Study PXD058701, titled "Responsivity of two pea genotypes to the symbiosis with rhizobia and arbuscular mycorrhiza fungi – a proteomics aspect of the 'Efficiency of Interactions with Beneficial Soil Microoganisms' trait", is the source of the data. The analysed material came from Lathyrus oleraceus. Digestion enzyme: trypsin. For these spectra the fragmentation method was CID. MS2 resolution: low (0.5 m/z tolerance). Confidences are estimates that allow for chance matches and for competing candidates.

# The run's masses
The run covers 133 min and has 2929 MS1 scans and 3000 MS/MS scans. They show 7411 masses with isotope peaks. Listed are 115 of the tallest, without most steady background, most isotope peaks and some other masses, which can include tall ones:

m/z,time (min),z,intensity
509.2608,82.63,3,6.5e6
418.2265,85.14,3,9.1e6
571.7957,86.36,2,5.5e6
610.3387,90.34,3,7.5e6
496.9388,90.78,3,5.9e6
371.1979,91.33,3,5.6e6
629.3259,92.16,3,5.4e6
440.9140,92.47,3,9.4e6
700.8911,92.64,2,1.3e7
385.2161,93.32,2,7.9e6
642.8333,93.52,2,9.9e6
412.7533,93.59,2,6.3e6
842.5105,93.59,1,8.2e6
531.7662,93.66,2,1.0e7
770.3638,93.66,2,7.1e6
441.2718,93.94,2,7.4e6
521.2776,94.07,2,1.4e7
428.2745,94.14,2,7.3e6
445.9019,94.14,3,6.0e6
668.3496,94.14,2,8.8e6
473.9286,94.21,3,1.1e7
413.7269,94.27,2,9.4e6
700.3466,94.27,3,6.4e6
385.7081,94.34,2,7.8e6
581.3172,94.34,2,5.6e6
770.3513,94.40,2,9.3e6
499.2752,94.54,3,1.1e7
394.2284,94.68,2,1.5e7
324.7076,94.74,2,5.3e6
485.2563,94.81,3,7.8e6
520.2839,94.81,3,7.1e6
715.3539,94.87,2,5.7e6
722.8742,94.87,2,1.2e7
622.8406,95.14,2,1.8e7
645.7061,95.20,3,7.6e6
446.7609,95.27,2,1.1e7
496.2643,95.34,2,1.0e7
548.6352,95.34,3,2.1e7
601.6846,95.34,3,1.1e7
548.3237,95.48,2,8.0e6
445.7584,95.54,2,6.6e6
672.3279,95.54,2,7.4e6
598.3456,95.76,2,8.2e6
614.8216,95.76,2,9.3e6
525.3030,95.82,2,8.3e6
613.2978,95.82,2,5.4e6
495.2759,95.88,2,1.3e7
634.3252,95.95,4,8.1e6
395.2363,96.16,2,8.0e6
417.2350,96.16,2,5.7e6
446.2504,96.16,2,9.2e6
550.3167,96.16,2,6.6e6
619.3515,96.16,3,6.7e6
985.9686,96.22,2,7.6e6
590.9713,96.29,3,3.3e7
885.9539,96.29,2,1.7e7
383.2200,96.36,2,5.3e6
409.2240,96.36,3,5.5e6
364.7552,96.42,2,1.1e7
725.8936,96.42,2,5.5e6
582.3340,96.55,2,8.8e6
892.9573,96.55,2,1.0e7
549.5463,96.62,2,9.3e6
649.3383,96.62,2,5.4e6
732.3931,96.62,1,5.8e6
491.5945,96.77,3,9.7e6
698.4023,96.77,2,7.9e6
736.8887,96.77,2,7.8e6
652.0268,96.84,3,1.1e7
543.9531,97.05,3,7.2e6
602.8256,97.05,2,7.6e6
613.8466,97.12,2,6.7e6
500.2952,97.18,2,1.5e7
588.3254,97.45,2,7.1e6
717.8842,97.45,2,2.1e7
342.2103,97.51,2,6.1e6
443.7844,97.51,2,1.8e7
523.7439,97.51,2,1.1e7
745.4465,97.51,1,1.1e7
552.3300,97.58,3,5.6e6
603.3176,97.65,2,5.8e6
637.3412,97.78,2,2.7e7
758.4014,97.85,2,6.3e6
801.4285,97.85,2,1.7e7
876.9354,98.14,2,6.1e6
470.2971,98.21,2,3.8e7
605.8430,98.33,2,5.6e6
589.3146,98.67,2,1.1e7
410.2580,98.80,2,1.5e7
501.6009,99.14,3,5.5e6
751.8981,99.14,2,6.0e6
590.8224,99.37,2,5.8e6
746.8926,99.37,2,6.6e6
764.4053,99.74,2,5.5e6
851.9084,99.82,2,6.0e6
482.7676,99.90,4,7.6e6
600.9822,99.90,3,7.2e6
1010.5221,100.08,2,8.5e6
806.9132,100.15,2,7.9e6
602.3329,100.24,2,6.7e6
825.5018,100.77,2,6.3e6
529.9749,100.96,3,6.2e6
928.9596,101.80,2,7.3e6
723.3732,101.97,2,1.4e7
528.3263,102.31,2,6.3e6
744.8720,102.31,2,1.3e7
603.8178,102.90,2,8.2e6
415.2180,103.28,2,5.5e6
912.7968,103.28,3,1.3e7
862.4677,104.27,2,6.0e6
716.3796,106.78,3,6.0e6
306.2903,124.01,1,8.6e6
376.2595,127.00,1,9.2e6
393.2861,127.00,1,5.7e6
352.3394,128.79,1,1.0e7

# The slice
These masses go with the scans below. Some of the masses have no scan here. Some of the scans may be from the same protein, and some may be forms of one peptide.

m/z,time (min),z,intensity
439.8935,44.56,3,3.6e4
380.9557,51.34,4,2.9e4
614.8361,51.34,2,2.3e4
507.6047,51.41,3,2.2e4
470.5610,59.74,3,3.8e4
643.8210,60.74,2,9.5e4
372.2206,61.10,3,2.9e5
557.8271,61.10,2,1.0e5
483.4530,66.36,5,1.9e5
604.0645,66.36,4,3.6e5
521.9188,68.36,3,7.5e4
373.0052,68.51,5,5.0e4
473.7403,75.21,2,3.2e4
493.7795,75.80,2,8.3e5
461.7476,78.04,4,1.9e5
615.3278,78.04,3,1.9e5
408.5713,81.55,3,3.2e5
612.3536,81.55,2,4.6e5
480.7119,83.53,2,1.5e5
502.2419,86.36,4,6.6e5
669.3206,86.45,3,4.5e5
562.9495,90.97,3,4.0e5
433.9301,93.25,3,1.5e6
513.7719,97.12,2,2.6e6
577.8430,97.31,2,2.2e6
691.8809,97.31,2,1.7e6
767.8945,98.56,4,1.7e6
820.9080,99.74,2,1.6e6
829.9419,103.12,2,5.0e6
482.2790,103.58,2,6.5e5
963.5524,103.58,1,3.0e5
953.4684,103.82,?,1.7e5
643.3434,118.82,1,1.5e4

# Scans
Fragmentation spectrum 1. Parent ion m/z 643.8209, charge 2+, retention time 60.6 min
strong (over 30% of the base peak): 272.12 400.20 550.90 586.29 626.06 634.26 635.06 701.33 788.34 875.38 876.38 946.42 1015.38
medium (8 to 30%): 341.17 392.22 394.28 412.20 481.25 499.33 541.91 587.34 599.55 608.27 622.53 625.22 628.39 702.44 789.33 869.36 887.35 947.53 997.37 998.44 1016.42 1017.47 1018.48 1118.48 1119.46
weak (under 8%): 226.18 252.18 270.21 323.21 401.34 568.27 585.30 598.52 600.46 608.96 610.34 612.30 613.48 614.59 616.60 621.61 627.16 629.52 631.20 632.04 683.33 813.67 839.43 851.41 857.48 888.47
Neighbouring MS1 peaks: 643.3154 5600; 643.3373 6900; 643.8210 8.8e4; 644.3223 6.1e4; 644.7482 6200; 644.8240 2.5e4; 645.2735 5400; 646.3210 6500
Possible sequences:
1. APTAASSDSVQPR	very strong, 99%
Annotated peaks: b3-H2O 252.18 | b3 270.21 | y2 272.12 | b4-H2O 323.21 | b4 341.17 | b5-H2O 394.28 | y3 400.20 | y3 13C 401.34 | b5 412.20 | b6-H2O or y4-H2O 481.25 | y4 499.33 | y5 or b7 586.29 | y12 2+ 608.27 | parent-H2O 2+ 635.06 | y6 701.33 | y6 13C 702.44 | y7 788.34 | y7 13C 789.33 | y8-H2O 857.48 | b10-H2O 869.36 | y8 875.38 | y8 13C 876.38 | b10 887.35 | b10 13C 888.47 | y9 946.42 | y9 13C 947.53 | b11-H2O 997.37 | b11 1015.38 | b11 13C 1016.42 | y10 1017.47 | y10 13C 1018.48 | y11 1118.48 | y11 13C 1119.46

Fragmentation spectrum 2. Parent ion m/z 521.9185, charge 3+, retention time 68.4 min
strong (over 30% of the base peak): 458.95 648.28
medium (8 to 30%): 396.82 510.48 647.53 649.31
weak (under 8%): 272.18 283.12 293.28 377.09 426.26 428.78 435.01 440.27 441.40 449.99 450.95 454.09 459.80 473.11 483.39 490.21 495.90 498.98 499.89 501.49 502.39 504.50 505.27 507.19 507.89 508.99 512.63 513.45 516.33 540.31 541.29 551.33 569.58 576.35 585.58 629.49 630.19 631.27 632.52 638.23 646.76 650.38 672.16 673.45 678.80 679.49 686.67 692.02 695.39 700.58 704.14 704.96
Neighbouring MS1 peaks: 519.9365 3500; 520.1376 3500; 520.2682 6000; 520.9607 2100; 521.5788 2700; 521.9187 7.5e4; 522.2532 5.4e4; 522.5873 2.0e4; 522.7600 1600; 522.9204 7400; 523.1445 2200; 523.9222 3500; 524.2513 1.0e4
Possible sequences:
1. FGGDRDGYRGGPGPR	very strong, 99%
Annotated peaks: y11 3+ 396.82 | y9 2+ 458.95 | y5 483.39 | y6 540.31 | b6-NH3 631.27 | b13 2+ 646.76 | b6 648.28 | b6 13C 649.31 | b14 2+ 695.39

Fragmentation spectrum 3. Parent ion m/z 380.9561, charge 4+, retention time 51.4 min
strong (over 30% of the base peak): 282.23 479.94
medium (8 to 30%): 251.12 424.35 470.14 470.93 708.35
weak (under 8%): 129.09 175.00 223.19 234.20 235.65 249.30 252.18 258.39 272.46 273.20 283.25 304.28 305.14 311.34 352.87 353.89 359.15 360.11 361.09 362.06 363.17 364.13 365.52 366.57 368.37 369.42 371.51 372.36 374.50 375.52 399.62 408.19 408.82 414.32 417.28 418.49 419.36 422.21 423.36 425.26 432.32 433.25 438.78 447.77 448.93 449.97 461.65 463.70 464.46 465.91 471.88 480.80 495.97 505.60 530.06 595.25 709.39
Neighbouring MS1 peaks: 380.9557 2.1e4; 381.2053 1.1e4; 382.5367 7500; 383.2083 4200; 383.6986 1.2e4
Possible sequences:
1. IHIVKDHDMKER	very strong, 99%
Annotated peaks: b2 251.12 | b7 3+ or y4 2+ 282.23 | y2 304.28 | y6 2+ 408.19 | b7 2+ 422.21 | y10 3+ 424.35 | y3 432.32 | y3 13C 433.25 | y7 2+ 465.91 | y11 3+ 470.14 | b8 2+ 479.94

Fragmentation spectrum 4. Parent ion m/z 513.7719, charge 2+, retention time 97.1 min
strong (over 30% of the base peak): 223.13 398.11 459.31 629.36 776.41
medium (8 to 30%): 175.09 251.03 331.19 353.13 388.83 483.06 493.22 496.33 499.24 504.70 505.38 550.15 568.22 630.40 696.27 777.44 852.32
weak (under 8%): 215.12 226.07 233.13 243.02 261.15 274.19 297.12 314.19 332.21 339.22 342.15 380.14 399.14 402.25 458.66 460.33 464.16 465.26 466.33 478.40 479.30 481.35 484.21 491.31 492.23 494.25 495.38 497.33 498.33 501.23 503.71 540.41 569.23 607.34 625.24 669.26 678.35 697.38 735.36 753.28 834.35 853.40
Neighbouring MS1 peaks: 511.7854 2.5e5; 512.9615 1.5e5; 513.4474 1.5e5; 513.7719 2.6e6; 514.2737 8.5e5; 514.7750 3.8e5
Possible sequences:
1. SYFLGGAGVR	very strong, 99%
Annotated peaks: y1 175.09 | a2 223.13 | b2-H2O 233.13 | b2 251.03 | y2 274.19 | y3-NH3 314.19 | y3 331.19 | b3-H2O 380.14 | y8 2+ 388.83 | b3 398.11 | b3 13C 399.14 | y4 402.25 | y5 459.31 | y5 13C 460.33 | b4-H2O 493.22 | y6-NH3 499.24 | parent-H2O 2+ 504.70 | b5-H2O 550.15 | b5 568.22 | b5 13C 569.23 | b6-H2O 607.34 | b6 625.24 | y7 629.36 | y7 13C 630.40 | b7-H2O 678.35 | b7 696.27 | b7 13C 697.38 | b8-H2O 735.36 | b8 753.28 | y8 776.41 | y8 13C 777.44 | b9-H2O 834.35 | b9 852.32 | b9 13C 853.40

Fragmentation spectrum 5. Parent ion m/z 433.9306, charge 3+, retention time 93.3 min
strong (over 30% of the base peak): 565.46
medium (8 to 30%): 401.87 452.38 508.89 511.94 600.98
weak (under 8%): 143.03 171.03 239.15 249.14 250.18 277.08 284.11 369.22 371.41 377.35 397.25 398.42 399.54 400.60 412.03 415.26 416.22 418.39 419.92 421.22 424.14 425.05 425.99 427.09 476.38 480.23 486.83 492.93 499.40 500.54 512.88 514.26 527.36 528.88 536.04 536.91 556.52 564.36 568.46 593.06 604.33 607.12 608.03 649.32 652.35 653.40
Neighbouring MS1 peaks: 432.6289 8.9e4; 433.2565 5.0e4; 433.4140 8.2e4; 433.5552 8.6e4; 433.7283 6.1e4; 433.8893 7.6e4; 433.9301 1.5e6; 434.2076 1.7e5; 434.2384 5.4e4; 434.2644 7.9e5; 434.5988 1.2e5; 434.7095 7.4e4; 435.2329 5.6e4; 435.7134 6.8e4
Possible sequences:
1. VALITGGASGIGKR	strong, 90%
Annotated peaks: a2 143.03 | b2 171.03 | b3 284.11 | b4 397.25 | y9 2+ 401.87 | y10 2+ 452.38 | b12 2+ 499.40 | y11 2+ 508.89 | y12 2+ 565.46 | y13 2+ 600.98

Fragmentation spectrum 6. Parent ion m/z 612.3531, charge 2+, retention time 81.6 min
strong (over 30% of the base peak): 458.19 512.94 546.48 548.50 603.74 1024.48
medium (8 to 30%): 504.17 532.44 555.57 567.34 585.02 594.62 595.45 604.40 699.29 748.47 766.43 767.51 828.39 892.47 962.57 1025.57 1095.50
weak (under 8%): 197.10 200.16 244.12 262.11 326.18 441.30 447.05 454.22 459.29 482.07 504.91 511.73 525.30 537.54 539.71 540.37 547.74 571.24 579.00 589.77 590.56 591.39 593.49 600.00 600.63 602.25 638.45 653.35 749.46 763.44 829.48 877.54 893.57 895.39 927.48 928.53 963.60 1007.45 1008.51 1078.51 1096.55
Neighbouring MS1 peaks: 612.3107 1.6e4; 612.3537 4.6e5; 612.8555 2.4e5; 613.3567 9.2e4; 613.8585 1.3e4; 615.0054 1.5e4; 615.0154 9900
Possible sequences:
1. KAPVEKIPVEN	very strong, 99%
Annotated peaks: b2 200.16 | y2-H2O 244.12 | y2 262.11 | y4 458.19 | y4 13C 459.29 | y9 2+ 512.94 | b5 525.30 | b10 2+ 546.48 | y10 2+ 548.50 | y5 571.24 | parent-H2O 2+ 603.74 | b6 653.35 | y6 699.29 | b7-H2O 748.47 | b7 766.43 | b7 13C 767.51 | y7 828.39 | y7 13C 829.48 | y8 927.48 | y8 13C 928.53 | b9 962.57 | b9 13C 963.60 | y9-NH3 1007.45 | y9-NH3 13C 1008.51 | y9 1024.48 | y9 13C 1025.57 | y10-NH3 1078.51 | y10 1095.50 | y10 13C 1096.55

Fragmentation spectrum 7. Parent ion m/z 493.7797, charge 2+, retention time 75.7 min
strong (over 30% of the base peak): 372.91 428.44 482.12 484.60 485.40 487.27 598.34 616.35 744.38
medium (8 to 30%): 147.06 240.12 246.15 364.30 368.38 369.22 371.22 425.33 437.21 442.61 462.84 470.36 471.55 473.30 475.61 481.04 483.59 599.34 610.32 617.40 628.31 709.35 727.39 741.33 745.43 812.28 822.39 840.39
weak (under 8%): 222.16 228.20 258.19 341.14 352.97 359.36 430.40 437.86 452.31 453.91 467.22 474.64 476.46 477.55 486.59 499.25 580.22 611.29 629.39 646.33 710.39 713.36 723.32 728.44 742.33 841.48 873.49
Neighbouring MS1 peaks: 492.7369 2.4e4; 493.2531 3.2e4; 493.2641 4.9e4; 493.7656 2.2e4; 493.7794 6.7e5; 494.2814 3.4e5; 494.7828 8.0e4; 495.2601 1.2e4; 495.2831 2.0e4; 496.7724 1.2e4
Possible sequences:
1. [Acetyl]-AEKEGAIVK	very strong, 99%
Annotated peaks: y1 147.06 | y2-H2O 228.20 | y2 246.15 | y3-H2O 341.14 | y3 359.36 | b3 371.22 | y7 2+ 372.91 | y4 430.40 | y8 2+ 437.21 | b4-H2O 482.12 | parent-H2O 2+ 484.60 | y5 487.27 | b6-H2O 610.32 | y6 616.35 | y6 13C 617.40 | b6 628.31 | b6 13C 629.39 | a7 713.36 | b7-H2O 723.32 | y7-NH3 727.39 | y7-NH3 13C 728.44 | b7 741.33 | b7 13C 742.33 | y7 744.38 | y7 13C 745.43 | b8-H2O 822.39 | b8 840.39 | b8 13C 841.48 | y8 873.49

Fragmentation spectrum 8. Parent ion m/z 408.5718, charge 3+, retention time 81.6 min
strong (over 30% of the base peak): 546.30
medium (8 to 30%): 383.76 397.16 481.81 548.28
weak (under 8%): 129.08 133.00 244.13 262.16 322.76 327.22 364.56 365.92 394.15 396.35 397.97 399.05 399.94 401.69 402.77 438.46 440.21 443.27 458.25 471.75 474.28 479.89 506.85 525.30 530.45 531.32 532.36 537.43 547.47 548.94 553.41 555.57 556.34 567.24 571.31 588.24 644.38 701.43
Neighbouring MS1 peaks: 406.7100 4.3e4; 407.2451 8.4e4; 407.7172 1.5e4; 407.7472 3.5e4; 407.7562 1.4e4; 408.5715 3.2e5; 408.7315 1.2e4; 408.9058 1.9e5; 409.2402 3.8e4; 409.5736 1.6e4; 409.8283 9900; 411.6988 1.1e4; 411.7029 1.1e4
The same neutral mass as scan 6, at another charge and at about the same time. Recurring here: scan 6's b5, b10 2+, y2, y4 and y10 2+.
Possible sequences:
1. KAPVEKIPVEN	very strong, 99%
Annotated peaks: y1 133.00 | y2-H2O 244.13 | y2 262.16 | b7 2+ 383.76 | parent-H2O 3+ 402.77 | y4 458.25 | b9 2+ 481.81 | b5 525.30 | b10-H2O 2+ 537.43 | b10 2+ 546.30 | y10 2+ 548.28

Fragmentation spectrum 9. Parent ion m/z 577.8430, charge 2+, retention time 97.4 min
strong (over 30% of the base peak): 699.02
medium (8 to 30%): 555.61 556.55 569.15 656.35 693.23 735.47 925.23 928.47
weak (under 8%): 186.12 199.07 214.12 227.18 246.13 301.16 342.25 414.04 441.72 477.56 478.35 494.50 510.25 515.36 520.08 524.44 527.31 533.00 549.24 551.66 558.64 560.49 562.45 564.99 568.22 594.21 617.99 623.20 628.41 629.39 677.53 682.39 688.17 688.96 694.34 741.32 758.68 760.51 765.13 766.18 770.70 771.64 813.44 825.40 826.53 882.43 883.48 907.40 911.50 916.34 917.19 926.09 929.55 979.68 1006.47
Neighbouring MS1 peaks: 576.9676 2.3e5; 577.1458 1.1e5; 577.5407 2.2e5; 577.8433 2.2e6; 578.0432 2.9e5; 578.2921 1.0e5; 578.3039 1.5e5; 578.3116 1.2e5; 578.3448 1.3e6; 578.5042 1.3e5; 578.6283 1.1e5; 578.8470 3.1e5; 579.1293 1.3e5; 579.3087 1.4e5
Possible sequences:
1. LIDQATGVIPK	strong, 85%
Annotated peaks: a2 199.07 | parent-H2O 2+ 569.15 | b7 699.02 | y8 813.44 | y9 928.47 | y9 13C 929.55

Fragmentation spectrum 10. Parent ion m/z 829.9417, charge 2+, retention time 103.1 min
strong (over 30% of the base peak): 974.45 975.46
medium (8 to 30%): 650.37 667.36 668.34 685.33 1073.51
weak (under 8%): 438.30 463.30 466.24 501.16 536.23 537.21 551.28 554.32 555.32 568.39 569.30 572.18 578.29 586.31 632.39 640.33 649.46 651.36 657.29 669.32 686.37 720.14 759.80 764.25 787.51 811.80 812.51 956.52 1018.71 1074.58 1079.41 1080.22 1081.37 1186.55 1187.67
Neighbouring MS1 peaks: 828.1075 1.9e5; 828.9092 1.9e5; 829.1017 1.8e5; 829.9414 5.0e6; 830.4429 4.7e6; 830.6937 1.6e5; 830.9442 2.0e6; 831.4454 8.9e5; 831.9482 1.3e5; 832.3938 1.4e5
Possible sequences:
1. ALSSNLVPLWDSATGK	strong, 90%
Annotated peaks: y10 2+ 537.21 | b6-H2O 568.39 | b6-NH3 569.30 | y6 578.29 | b6 586.31 | b7-H2O 667.36 | b7-NH3 668.34 | b7-NH3 13C 669.32 | b7 685.33 | b7 13C 686.37 | y7 764.25 | y9 974.45 | y9 13C 975.46 | y10 1073.51 | y10 13C 1074.58 | y11 1186.55 | y11 13C 1187.67

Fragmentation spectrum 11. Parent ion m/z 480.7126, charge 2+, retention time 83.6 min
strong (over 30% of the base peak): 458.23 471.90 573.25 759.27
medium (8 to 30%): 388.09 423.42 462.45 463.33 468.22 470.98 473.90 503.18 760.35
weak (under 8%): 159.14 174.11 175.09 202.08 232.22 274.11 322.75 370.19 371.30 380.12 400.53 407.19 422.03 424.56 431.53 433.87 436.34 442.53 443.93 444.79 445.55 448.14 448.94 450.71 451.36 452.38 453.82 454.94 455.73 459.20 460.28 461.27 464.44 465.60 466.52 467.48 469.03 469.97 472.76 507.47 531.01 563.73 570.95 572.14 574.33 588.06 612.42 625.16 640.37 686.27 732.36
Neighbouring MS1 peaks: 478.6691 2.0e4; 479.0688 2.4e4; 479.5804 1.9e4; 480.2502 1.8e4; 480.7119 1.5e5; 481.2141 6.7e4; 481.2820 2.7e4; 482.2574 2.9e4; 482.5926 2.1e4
Possible sequences:
1. NSWDPEGR	very strong, 99%
Annotated peaks: Imm-W 159.14 | a2 174.11 | y1 175.09 | b2 202.08 | y2 232.22 | b3-H2O 370.19 | b3 388.09 | y4 458.23 | y4 13C 459.20 | parent-H2O 2+ 471.90 | b4 503.18 | y5 573.25 | y5 13C 574.33 | y6 759.27 | y6 13C 760.35

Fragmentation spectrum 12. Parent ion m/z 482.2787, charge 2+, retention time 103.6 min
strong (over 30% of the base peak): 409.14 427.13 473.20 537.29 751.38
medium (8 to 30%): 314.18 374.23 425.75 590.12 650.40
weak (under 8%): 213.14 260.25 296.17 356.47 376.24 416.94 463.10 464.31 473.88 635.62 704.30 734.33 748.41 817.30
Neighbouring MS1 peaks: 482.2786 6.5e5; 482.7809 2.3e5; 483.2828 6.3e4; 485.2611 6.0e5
Possible sequences:
1. [Acetyl]-AVTLYNLK	very strong, 99%
Annotated peaks: b2 213.14 | y2 260.25 | b3-H2O 296.17 | b3 314.18 | y3 374.23 | y6 2+ 376.24 | b4-H2O 409.14 | y7 2+ 425.75 | b4 427.13 | parent-H2O 2+ 473.20 | y4 537.29 | b5 590.12 | y5 650.40 | b6 704.30 | y6 751.38 | b7 817.30

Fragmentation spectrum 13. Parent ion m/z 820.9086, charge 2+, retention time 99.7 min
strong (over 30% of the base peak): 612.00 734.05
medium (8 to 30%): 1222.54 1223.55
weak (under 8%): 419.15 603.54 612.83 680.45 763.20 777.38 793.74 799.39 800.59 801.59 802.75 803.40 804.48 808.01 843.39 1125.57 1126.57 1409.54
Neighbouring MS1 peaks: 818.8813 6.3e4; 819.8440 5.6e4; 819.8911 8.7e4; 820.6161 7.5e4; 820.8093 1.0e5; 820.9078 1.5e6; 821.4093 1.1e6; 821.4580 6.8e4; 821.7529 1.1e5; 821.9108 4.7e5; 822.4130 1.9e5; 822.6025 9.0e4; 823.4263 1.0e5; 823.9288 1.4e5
Possible sequences:
1. SSPFPPGQYFTTVGR	very strong, 99%
Annotated peaks: b4 419.15 | y11 2+ 612.00 | y13 2+ 734.05 | y10 1125.57 | y10 13C 1126.57 | y11 1222.54 | y11 13C 1223.55

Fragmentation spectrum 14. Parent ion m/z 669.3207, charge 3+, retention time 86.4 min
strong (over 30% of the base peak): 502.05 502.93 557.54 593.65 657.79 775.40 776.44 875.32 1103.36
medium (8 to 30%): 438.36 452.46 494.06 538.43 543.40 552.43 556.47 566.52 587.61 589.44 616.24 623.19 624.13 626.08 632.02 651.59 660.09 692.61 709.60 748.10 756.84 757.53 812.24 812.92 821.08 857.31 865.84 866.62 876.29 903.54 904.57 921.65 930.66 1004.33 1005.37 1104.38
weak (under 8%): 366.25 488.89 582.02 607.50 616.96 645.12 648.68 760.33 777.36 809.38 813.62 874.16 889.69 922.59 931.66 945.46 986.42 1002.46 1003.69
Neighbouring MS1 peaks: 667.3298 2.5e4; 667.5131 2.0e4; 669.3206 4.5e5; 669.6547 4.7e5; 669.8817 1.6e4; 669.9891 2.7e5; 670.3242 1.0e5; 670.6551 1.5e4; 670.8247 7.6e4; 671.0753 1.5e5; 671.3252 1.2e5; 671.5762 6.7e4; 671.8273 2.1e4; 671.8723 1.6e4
Possible sequences:
1. [Acetyl]-ADHQEHDEVKGESLLEK	very strong, 99%
Annotated peaks: b3 366.25 | b7 2+ 438.36 | y8 2+ 452.46 | y9 2+ or y4 502.05 | b8 2+ 502.93 | b9-H2O 2+ 543.40 | b9 2+ 552.43 | y10 2+ 566.52 | y5 589.44 | y15 3+ 593.65 | b10 2+ 616.24 | b5 623.19 | y11 2+ 624.13 | y12 2+ 692.61 | b12 2+ 709.60 | y13 2+ 756.84 | b6 760.33 | y7 775.40 | y7 13C 776.44 | b14 2+ 809.38 | y14 2+ 821.08 | b15 2+ 865.84 | b7 875.32 | b7 13C 876.29 | y15 2+ 889.69 | y8 903.54 | y8 13C 904.57 | b16 2+ 930.66 | b8-H2O 986.42 | y9 1002.46 | b8 1004.33 | b8 13C 1005.37 | b9 1103.36 | b9 13C 1104.38

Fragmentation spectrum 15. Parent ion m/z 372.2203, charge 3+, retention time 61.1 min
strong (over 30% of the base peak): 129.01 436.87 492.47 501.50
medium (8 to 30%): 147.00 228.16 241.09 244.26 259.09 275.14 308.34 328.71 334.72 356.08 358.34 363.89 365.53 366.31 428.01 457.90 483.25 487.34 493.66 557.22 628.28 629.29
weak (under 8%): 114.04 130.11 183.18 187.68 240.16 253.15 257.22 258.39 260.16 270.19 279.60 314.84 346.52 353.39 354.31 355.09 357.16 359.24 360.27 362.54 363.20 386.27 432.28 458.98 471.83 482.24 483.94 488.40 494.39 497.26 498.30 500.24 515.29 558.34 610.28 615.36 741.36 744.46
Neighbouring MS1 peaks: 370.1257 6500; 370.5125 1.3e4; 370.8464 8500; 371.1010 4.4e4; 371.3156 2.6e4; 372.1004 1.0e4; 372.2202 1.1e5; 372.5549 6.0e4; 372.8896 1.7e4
Against scan 7, the neutral mass is about 128.09 Da heavier. Recurring here: scan 7's b6, b7 and y1. Moved by the same mass, divided by the ion's charge: scan 7's y3 to 487.34 (y4 here), y5 to 615.36 (y6 here), y6 to 744.46 (y7 here), y7 2+ to 436.87 (y8 2+ here), y8 2+ to 501.50 (y9 2+ here).
Possible sequences:
1. [Acetyl]-AEKEGAIVKK	very strong, 98%
Annotated peaks: b1 114.04 | y1-H2O 129.01 | y1 147.00 | y4 2+ 244.26 | y2 275.14 | y6 2+ 308.34 | y9 3+ 334.72 | y7-H2O 2+ 363.89 | parent-H2O 3+ 366.31 | y8 2+ 436.87 | b4-H2O 482.24 | b4-NH3 483.25 | y4 487.34 | y4 13C 488.40 | y9-H2O 2+ 492.47 | b4 500.24 | y9 2+ 501.50 | b5 557.22 | b6-H2O 610.28 | y6 615.36 | b6 628.28 | b6 13C 629.29 | b7 741.36 | y7 744.46

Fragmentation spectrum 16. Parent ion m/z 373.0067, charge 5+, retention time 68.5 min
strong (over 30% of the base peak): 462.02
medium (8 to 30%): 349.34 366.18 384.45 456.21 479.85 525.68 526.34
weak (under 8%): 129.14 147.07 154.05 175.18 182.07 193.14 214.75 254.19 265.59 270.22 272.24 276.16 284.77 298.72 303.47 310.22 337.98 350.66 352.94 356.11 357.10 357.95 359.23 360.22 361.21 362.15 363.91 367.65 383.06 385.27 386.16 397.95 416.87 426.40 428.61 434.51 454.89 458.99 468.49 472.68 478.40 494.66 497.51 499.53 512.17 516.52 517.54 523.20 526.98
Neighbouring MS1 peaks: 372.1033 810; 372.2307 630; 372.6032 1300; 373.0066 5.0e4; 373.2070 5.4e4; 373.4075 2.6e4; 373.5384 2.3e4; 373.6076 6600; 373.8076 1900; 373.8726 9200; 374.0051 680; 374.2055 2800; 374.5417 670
Possible sequences:
1. QAKPAGRPFGGPPGDRPR	strong, 90%
Annotated peaks: b2-H2O 182.07 | y6 2+ 349.34 | y9 2+ 454.89 | y13 3+ 456.21 | y14 3+ 479.85 | b11-H2O 2+ or b11-NH3 2+ 525.68 | y4-NH3 526.34

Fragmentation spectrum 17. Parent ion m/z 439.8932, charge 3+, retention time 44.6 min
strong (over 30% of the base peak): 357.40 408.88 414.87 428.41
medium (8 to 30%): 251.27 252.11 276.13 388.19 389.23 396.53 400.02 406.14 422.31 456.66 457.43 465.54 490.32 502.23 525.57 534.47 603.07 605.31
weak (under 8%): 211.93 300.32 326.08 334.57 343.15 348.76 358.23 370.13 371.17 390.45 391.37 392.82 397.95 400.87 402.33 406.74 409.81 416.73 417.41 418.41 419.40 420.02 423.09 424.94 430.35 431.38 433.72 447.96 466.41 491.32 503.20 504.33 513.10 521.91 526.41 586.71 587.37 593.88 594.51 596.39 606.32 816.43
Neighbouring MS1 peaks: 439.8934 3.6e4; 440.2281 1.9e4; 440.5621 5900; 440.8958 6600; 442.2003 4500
Possible sequences:
1. IHHNPNDTLTR	very strong, 99%
Annotated peaks: b2 251.27 | y2 276.13 | b6 2+ 357.40 | b3-H2O 370.13 | b3 388.19 | y3 389.23 | b7-NH3 2+ or b7-H2O 2+ 406.14 | y7 2+ 408.88 | b7 2+ 414.87 | b8 2+ or y8 2+ 465.54 | y4 490.32 | y4 13C 491.32 | b4 502.23 | b4 13C 503.20 | y9 2+ 534.47 | y10 2+ 603.07 | y5 605.31 | y5 13C 606.32 | y7 816.43

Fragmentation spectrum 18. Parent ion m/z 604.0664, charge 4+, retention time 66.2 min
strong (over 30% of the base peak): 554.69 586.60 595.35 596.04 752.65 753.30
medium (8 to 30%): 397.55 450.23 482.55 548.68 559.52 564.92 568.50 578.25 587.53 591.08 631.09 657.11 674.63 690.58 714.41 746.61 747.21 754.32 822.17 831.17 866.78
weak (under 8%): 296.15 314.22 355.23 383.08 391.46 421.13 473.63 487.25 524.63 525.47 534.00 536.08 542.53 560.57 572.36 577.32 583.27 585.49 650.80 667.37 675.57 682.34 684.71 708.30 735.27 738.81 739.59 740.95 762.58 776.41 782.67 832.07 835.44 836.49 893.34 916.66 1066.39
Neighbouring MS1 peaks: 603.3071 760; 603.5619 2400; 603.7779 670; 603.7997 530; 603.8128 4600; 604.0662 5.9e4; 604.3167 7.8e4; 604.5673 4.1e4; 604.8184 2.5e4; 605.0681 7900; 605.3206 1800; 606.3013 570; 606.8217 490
Possible sequences:
1. SADATHVAPSESAPEKPAPKPTPK	very strong, 99%
Annotated peaks: y13 3+ 450.23 | y9 2+ 482.55 | y16 3+ 554.69 | b17 3+ 559.52 | b12-H2O 2+ 568.50 | y17 3+ 578.25 | b6 583.27 | y11 2+ 595.35 | y12 2+ 631.09 | y6 667.37 | y13 2+ 674.63 | b7 682.34 | y20 3+ or b21 3+ 690.58 | y21 3+ 714.41 | y22 3+ 752.65 | b8 753.30 | b8 13C 754.32 | y15 2+ 782.67 | y16 2+ 831.17 | y8 835.44 | y8 13C 836.49 | y17 2+ 866.78 | b11 1066.39

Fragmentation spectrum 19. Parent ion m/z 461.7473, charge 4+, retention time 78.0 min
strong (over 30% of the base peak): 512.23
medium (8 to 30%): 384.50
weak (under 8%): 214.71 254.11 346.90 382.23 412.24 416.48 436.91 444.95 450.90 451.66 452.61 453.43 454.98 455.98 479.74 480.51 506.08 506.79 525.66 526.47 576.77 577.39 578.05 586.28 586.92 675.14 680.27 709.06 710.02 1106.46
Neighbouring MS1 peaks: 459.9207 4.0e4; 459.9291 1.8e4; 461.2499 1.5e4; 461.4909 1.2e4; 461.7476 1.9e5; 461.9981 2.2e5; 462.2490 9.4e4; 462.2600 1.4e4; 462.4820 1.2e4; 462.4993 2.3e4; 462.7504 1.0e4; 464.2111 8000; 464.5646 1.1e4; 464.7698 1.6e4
Compared with scan 16, this peptide measures about 17.04 Da lighter. Shared peaks include scan 16's y9 2+, y13 3+ and y14 3+.
Possible sequences:
1. [Gln->pyro-Glu]-QAKPAGRPFGGPPGDRPR	strong, 90%
Annotated peaks: y3 2+ 214.71 | y11 3+ 384.50 | y9 2+ 454.98 | y13 3+ 455.98 | y14 3+ 479.74 | y15 3+ 512.23 | b11 2+ 525.66 | y11 2+ 576.77 | b15 2+ 709.06

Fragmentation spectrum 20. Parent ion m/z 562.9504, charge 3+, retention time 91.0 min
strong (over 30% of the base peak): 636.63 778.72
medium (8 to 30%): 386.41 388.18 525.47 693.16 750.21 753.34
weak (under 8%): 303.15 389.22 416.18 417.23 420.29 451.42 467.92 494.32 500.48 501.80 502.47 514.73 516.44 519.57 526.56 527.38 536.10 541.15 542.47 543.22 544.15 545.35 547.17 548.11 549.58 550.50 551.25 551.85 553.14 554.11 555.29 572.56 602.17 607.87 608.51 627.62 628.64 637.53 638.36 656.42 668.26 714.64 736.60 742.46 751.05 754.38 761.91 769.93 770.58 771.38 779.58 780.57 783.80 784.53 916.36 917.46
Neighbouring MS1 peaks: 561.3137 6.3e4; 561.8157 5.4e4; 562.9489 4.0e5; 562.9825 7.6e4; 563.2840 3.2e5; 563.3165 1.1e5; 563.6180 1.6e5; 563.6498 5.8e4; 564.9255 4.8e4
Possible sequences:
1. RKLEEDYDAFTATK	very strong, 99%
Annotated peaks: b6 2+ 386.41 | y4 420.29 | b8 2+ 525.47 | b4 527.38 | y11-H2O 2+ or y11-NH3 2+ 636.63 | b5 656.42 | y12-H2O 2+ or y12-NH3 2+ 693.16 | y7 753.34

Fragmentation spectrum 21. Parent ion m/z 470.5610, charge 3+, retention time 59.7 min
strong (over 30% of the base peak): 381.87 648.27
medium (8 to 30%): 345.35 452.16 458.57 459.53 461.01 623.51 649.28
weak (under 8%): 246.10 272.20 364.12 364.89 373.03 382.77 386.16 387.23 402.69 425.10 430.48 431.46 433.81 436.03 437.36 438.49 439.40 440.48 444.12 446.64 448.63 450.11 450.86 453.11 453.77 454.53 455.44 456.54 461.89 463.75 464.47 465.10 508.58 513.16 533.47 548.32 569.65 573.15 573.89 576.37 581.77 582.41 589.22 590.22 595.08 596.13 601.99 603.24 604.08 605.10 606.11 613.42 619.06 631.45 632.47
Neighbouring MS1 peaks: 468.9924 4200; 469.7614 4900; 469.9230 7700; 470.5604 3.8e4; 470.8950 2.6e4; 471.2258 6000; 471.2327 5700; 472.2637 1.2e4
Possible sequences:
1. FGGDRDGYRGGPR	strong, 90%
Annotated peaks: y2 272.20 | y9 3+ 345.35 | y7 2+ 381.87 | y4 386.16 | b6 648.27 | b6 13C 649.28

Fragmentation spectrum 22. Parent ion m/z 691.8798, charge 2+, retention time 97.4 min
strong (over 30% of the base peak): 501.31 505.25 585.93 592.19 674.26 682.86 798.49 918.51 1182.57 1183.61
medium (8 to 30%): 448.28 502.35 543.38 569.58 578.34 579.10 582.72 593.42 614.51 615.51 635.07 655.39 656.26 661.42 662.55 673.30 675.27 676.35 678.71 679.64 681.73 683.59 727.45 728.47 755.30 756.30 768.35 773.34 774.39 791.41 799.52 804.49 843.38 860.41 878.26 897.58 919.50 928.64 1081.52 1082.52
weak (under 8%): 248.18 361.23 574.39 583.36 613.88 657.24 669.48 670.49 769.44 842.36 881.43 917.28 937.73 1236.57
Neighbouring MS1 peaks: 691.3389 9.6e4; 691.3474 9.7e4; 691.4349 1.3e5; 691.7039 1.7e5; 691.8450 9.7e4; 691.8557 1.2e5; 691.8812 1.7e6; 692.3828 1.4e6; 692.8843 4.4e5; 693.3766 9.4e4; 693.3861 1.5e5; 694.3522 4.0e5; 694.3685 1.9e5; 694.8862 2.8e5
Possible sequences:
1. TVTYNLVSGSLTK	very strong, 99%
Annotated peaks: y2 248.18 | y3 361.23 | y4 448.28 | y5 505.25 | y6-H2O 574.39 | y6 592.19 | y7-H2O 673.30 | b6-H2O 674.26 | parent-H2O 2+ 682.86 | b7-H2O 773.34 | b7 791.41 | y8 804.49 | b8-H2O 860.41 | b9-H2O 917.28 | y9 918.51 | y9 13C 919.50 | y10 1081.52 | y10 13C 1082.52 | y11 1182.57 | y11 13C 1183.61 | b12 1236.57

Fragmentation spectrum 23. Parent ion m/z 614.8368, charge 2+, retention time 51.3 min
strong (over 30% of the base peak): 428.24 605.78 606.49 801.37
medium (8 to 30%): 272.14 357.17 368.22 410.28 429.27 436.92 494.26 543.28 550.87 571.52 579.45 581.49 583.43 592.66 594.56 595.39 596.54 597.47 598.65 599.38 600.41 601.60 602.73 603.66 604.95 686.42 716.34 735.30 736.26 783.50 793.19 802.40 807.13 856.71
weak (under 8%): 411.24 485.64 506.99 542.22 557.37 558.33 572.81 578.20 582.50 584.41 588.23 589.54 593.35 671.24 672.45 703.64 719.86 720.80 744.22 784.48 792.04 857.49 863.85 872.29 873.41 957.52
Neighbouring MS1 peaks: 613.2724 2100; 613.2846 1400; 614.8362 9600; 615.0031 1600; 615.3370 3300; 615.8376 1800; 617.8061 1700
Possible sequences:
1. IKDTVEDPRR	very strong, 98%
Annotated peaks: b3 357.17 | y3-H2O 410.28 | y3 428.24 | y3 13C 429.27 | y7 2+ 436.92 | y8 2+ 494.26 | y4 543.28 | b5 557.37 | y9 2+ 558.33 | parent-H2O 2+ 605.78 | b6 686.42 | b7-H2O 783.50 | b7 801.37 | b7 13C 802.40 | y7 872.29

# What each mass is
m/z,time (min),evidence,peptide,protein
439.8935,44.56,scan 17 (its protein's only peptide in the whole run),IHHNPNDTLTR,Alpha/beta hydrolase fold-3 domain-containing protein (A0A9D5BJG1) (rests on one peptide)
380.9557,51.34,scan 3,IHIVKDHDMKER,Universal stress protein phos34 (A0A9D5ASI6)
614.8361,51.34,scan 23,IKDTVEDPRR,dihydrolipoyllysine-residue succinyltransferase (A0A9D4Y522)
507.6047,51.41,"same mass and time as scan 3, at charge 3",IHIVKDHDMKER,Universal stress protein phos34 (A0A9D5ASI6)
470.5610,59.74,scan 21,FGGDRDGYRGGPR,a variant or close relative of 40S ribosomal protein S10-A (A0A9D4YMM7)
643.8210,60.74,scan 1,APTAASSDSVQPR,Aspartate transaminase aat1 (A0A9D4Y404)
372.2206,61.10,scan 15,[Acetyl]-AEKEGAIVKK,DUF538 family protein (A0A9D4X1L2)
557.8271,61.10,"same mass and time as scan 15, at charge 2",[Acetyl]-AEKEGAIVKK,DUF538 family protein (A0A9D4X1L2)
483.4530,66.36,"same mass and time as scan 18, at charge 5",SADATHVAPSESAPEKPAPKPTPK,dihydrolipoyllysine-residue succinyltransferase (A0A9D4Y522)
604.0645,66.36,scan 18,SADATHVAPSESAPEKPAPKPTPK,dihydrolipoyllysine-residue succinyltransferase (A0A9D4Y522)
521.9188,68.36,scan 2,FGGDRDGYRGGPGPR,40S ribosomal protein S10-A (A0A9D4YMM7)
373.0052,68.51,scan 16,QAKPAGRPFGGPPGDRPR,40S ribosomal protein S10-A (A0A9D4YMM7)
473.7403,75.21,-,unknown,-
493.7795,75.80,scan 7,[Acetyl]-AEKEGAIVK,DUF538 family protein (A0A9D4X1L2)
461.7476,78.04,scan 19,[Gln->pyro-Glu]-QAKPAGRPFGGPPGDRPR,40S ribosomal protein S10-A (A0A9D4YMM7)
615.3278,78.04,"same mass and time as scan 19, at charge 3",[Gln->pyro-Glu]-QAKPAGRPFGGPPGDRPR,40S ribosomal protein S10-A (A0A9D4YMM7)
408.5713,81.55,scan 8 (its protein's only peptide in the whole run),KAPVEKIPVEN,ENOD7 (rests on one peptide)
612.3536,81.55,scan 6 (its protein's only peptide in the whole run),KAPVEKIPVEN,ENOD7 (rests on one peptide)
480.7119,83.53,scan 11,NSWDPEGR,NLEC1
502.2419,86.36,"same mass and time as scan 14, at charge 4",[Acetyl]-ADHQEHDEVKGESLLEK,Reticulon-like protein (A0A9D4VHQ6)
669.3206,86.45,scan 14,[Acetyl]-ADHQEHDEVKGESLLEK,Reticulon-like protein (A0A9D4VHQ6)
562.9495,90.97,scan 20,RKLEEDYDAFTATK,Universal stress protein phos34 (A0A9D5ASI6)
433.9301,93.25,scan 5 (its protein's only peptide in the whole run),VALITGGASGIGKR,Secoisolariciresinol dehydrogenase (A0A9D5AV10) (rests on one peptide)
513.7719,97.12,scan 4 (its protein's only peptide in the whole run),SYFLGGAGVR,Chalcone-flavonone isomerase family protein (A0A9D5A8K2) (rests on one peptide)
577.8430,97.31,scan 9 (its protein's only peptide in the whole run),LIDQATGVIPK,BHLH domain-containing protein (A0A9D5A4H3) (rests on one peptide)
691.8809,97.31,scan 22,TVTYNLVSGSLTK,NLEC1
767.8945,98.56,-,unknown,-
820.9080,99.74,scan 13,SSPFPPGQYFTTVGR,NLEC1
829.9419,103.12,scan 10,ALSSNLVPLWDSATGK,NLEC1
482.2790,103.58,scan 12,[Acetyl]-AVTLYNLK,Translation elongation factor EF1B beta/delta subunit guanine nucleotide exchange domain-containing protein (A0A9D4X5T2)
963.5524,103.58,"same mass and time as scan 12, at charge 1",[Acetyl]-AVTLYNLK,Translation elongation factor EF1B beta/delta subunit guanine nucleotide exchange domain-containing protein (A0A9D4X5T2)
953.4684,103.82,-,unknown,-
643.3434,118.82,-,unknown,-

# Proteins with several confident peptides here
- Scans 2, 16, 19 and 21: 3 peptides of 40S ribosomal protein S10-A (KIW84_025367, A0A9D4YMM7) or of its close relatives.
- Scans 3 and 20: 2 peptides of Universal stress protein phos34 (KIW84_044052, A0A9D5ASI6). These scans cover residues 123-136 and 153-164 of its 329 residues.
- Scans 7 and 15: 2 peptides of DUF538 family protein (KIW84_057612, A0A9D4X1L2). These scans cover residues 2-11 of its 136 residues.
- Scans 10, 11, 13 and 22: 4 peptides of Nodule lectin (NLEC1, Q40987). These scans cover residues 67-97, 162-169 and 183-195 of its 270 residues.
- Scans 18 and 23: 2 peptides of dihydrolipoyllysine-residue succinyltransferase (KIW84_020321, A0A9D4Y522). These scans cover residues 166-189 and 444-453 of its 458 residues.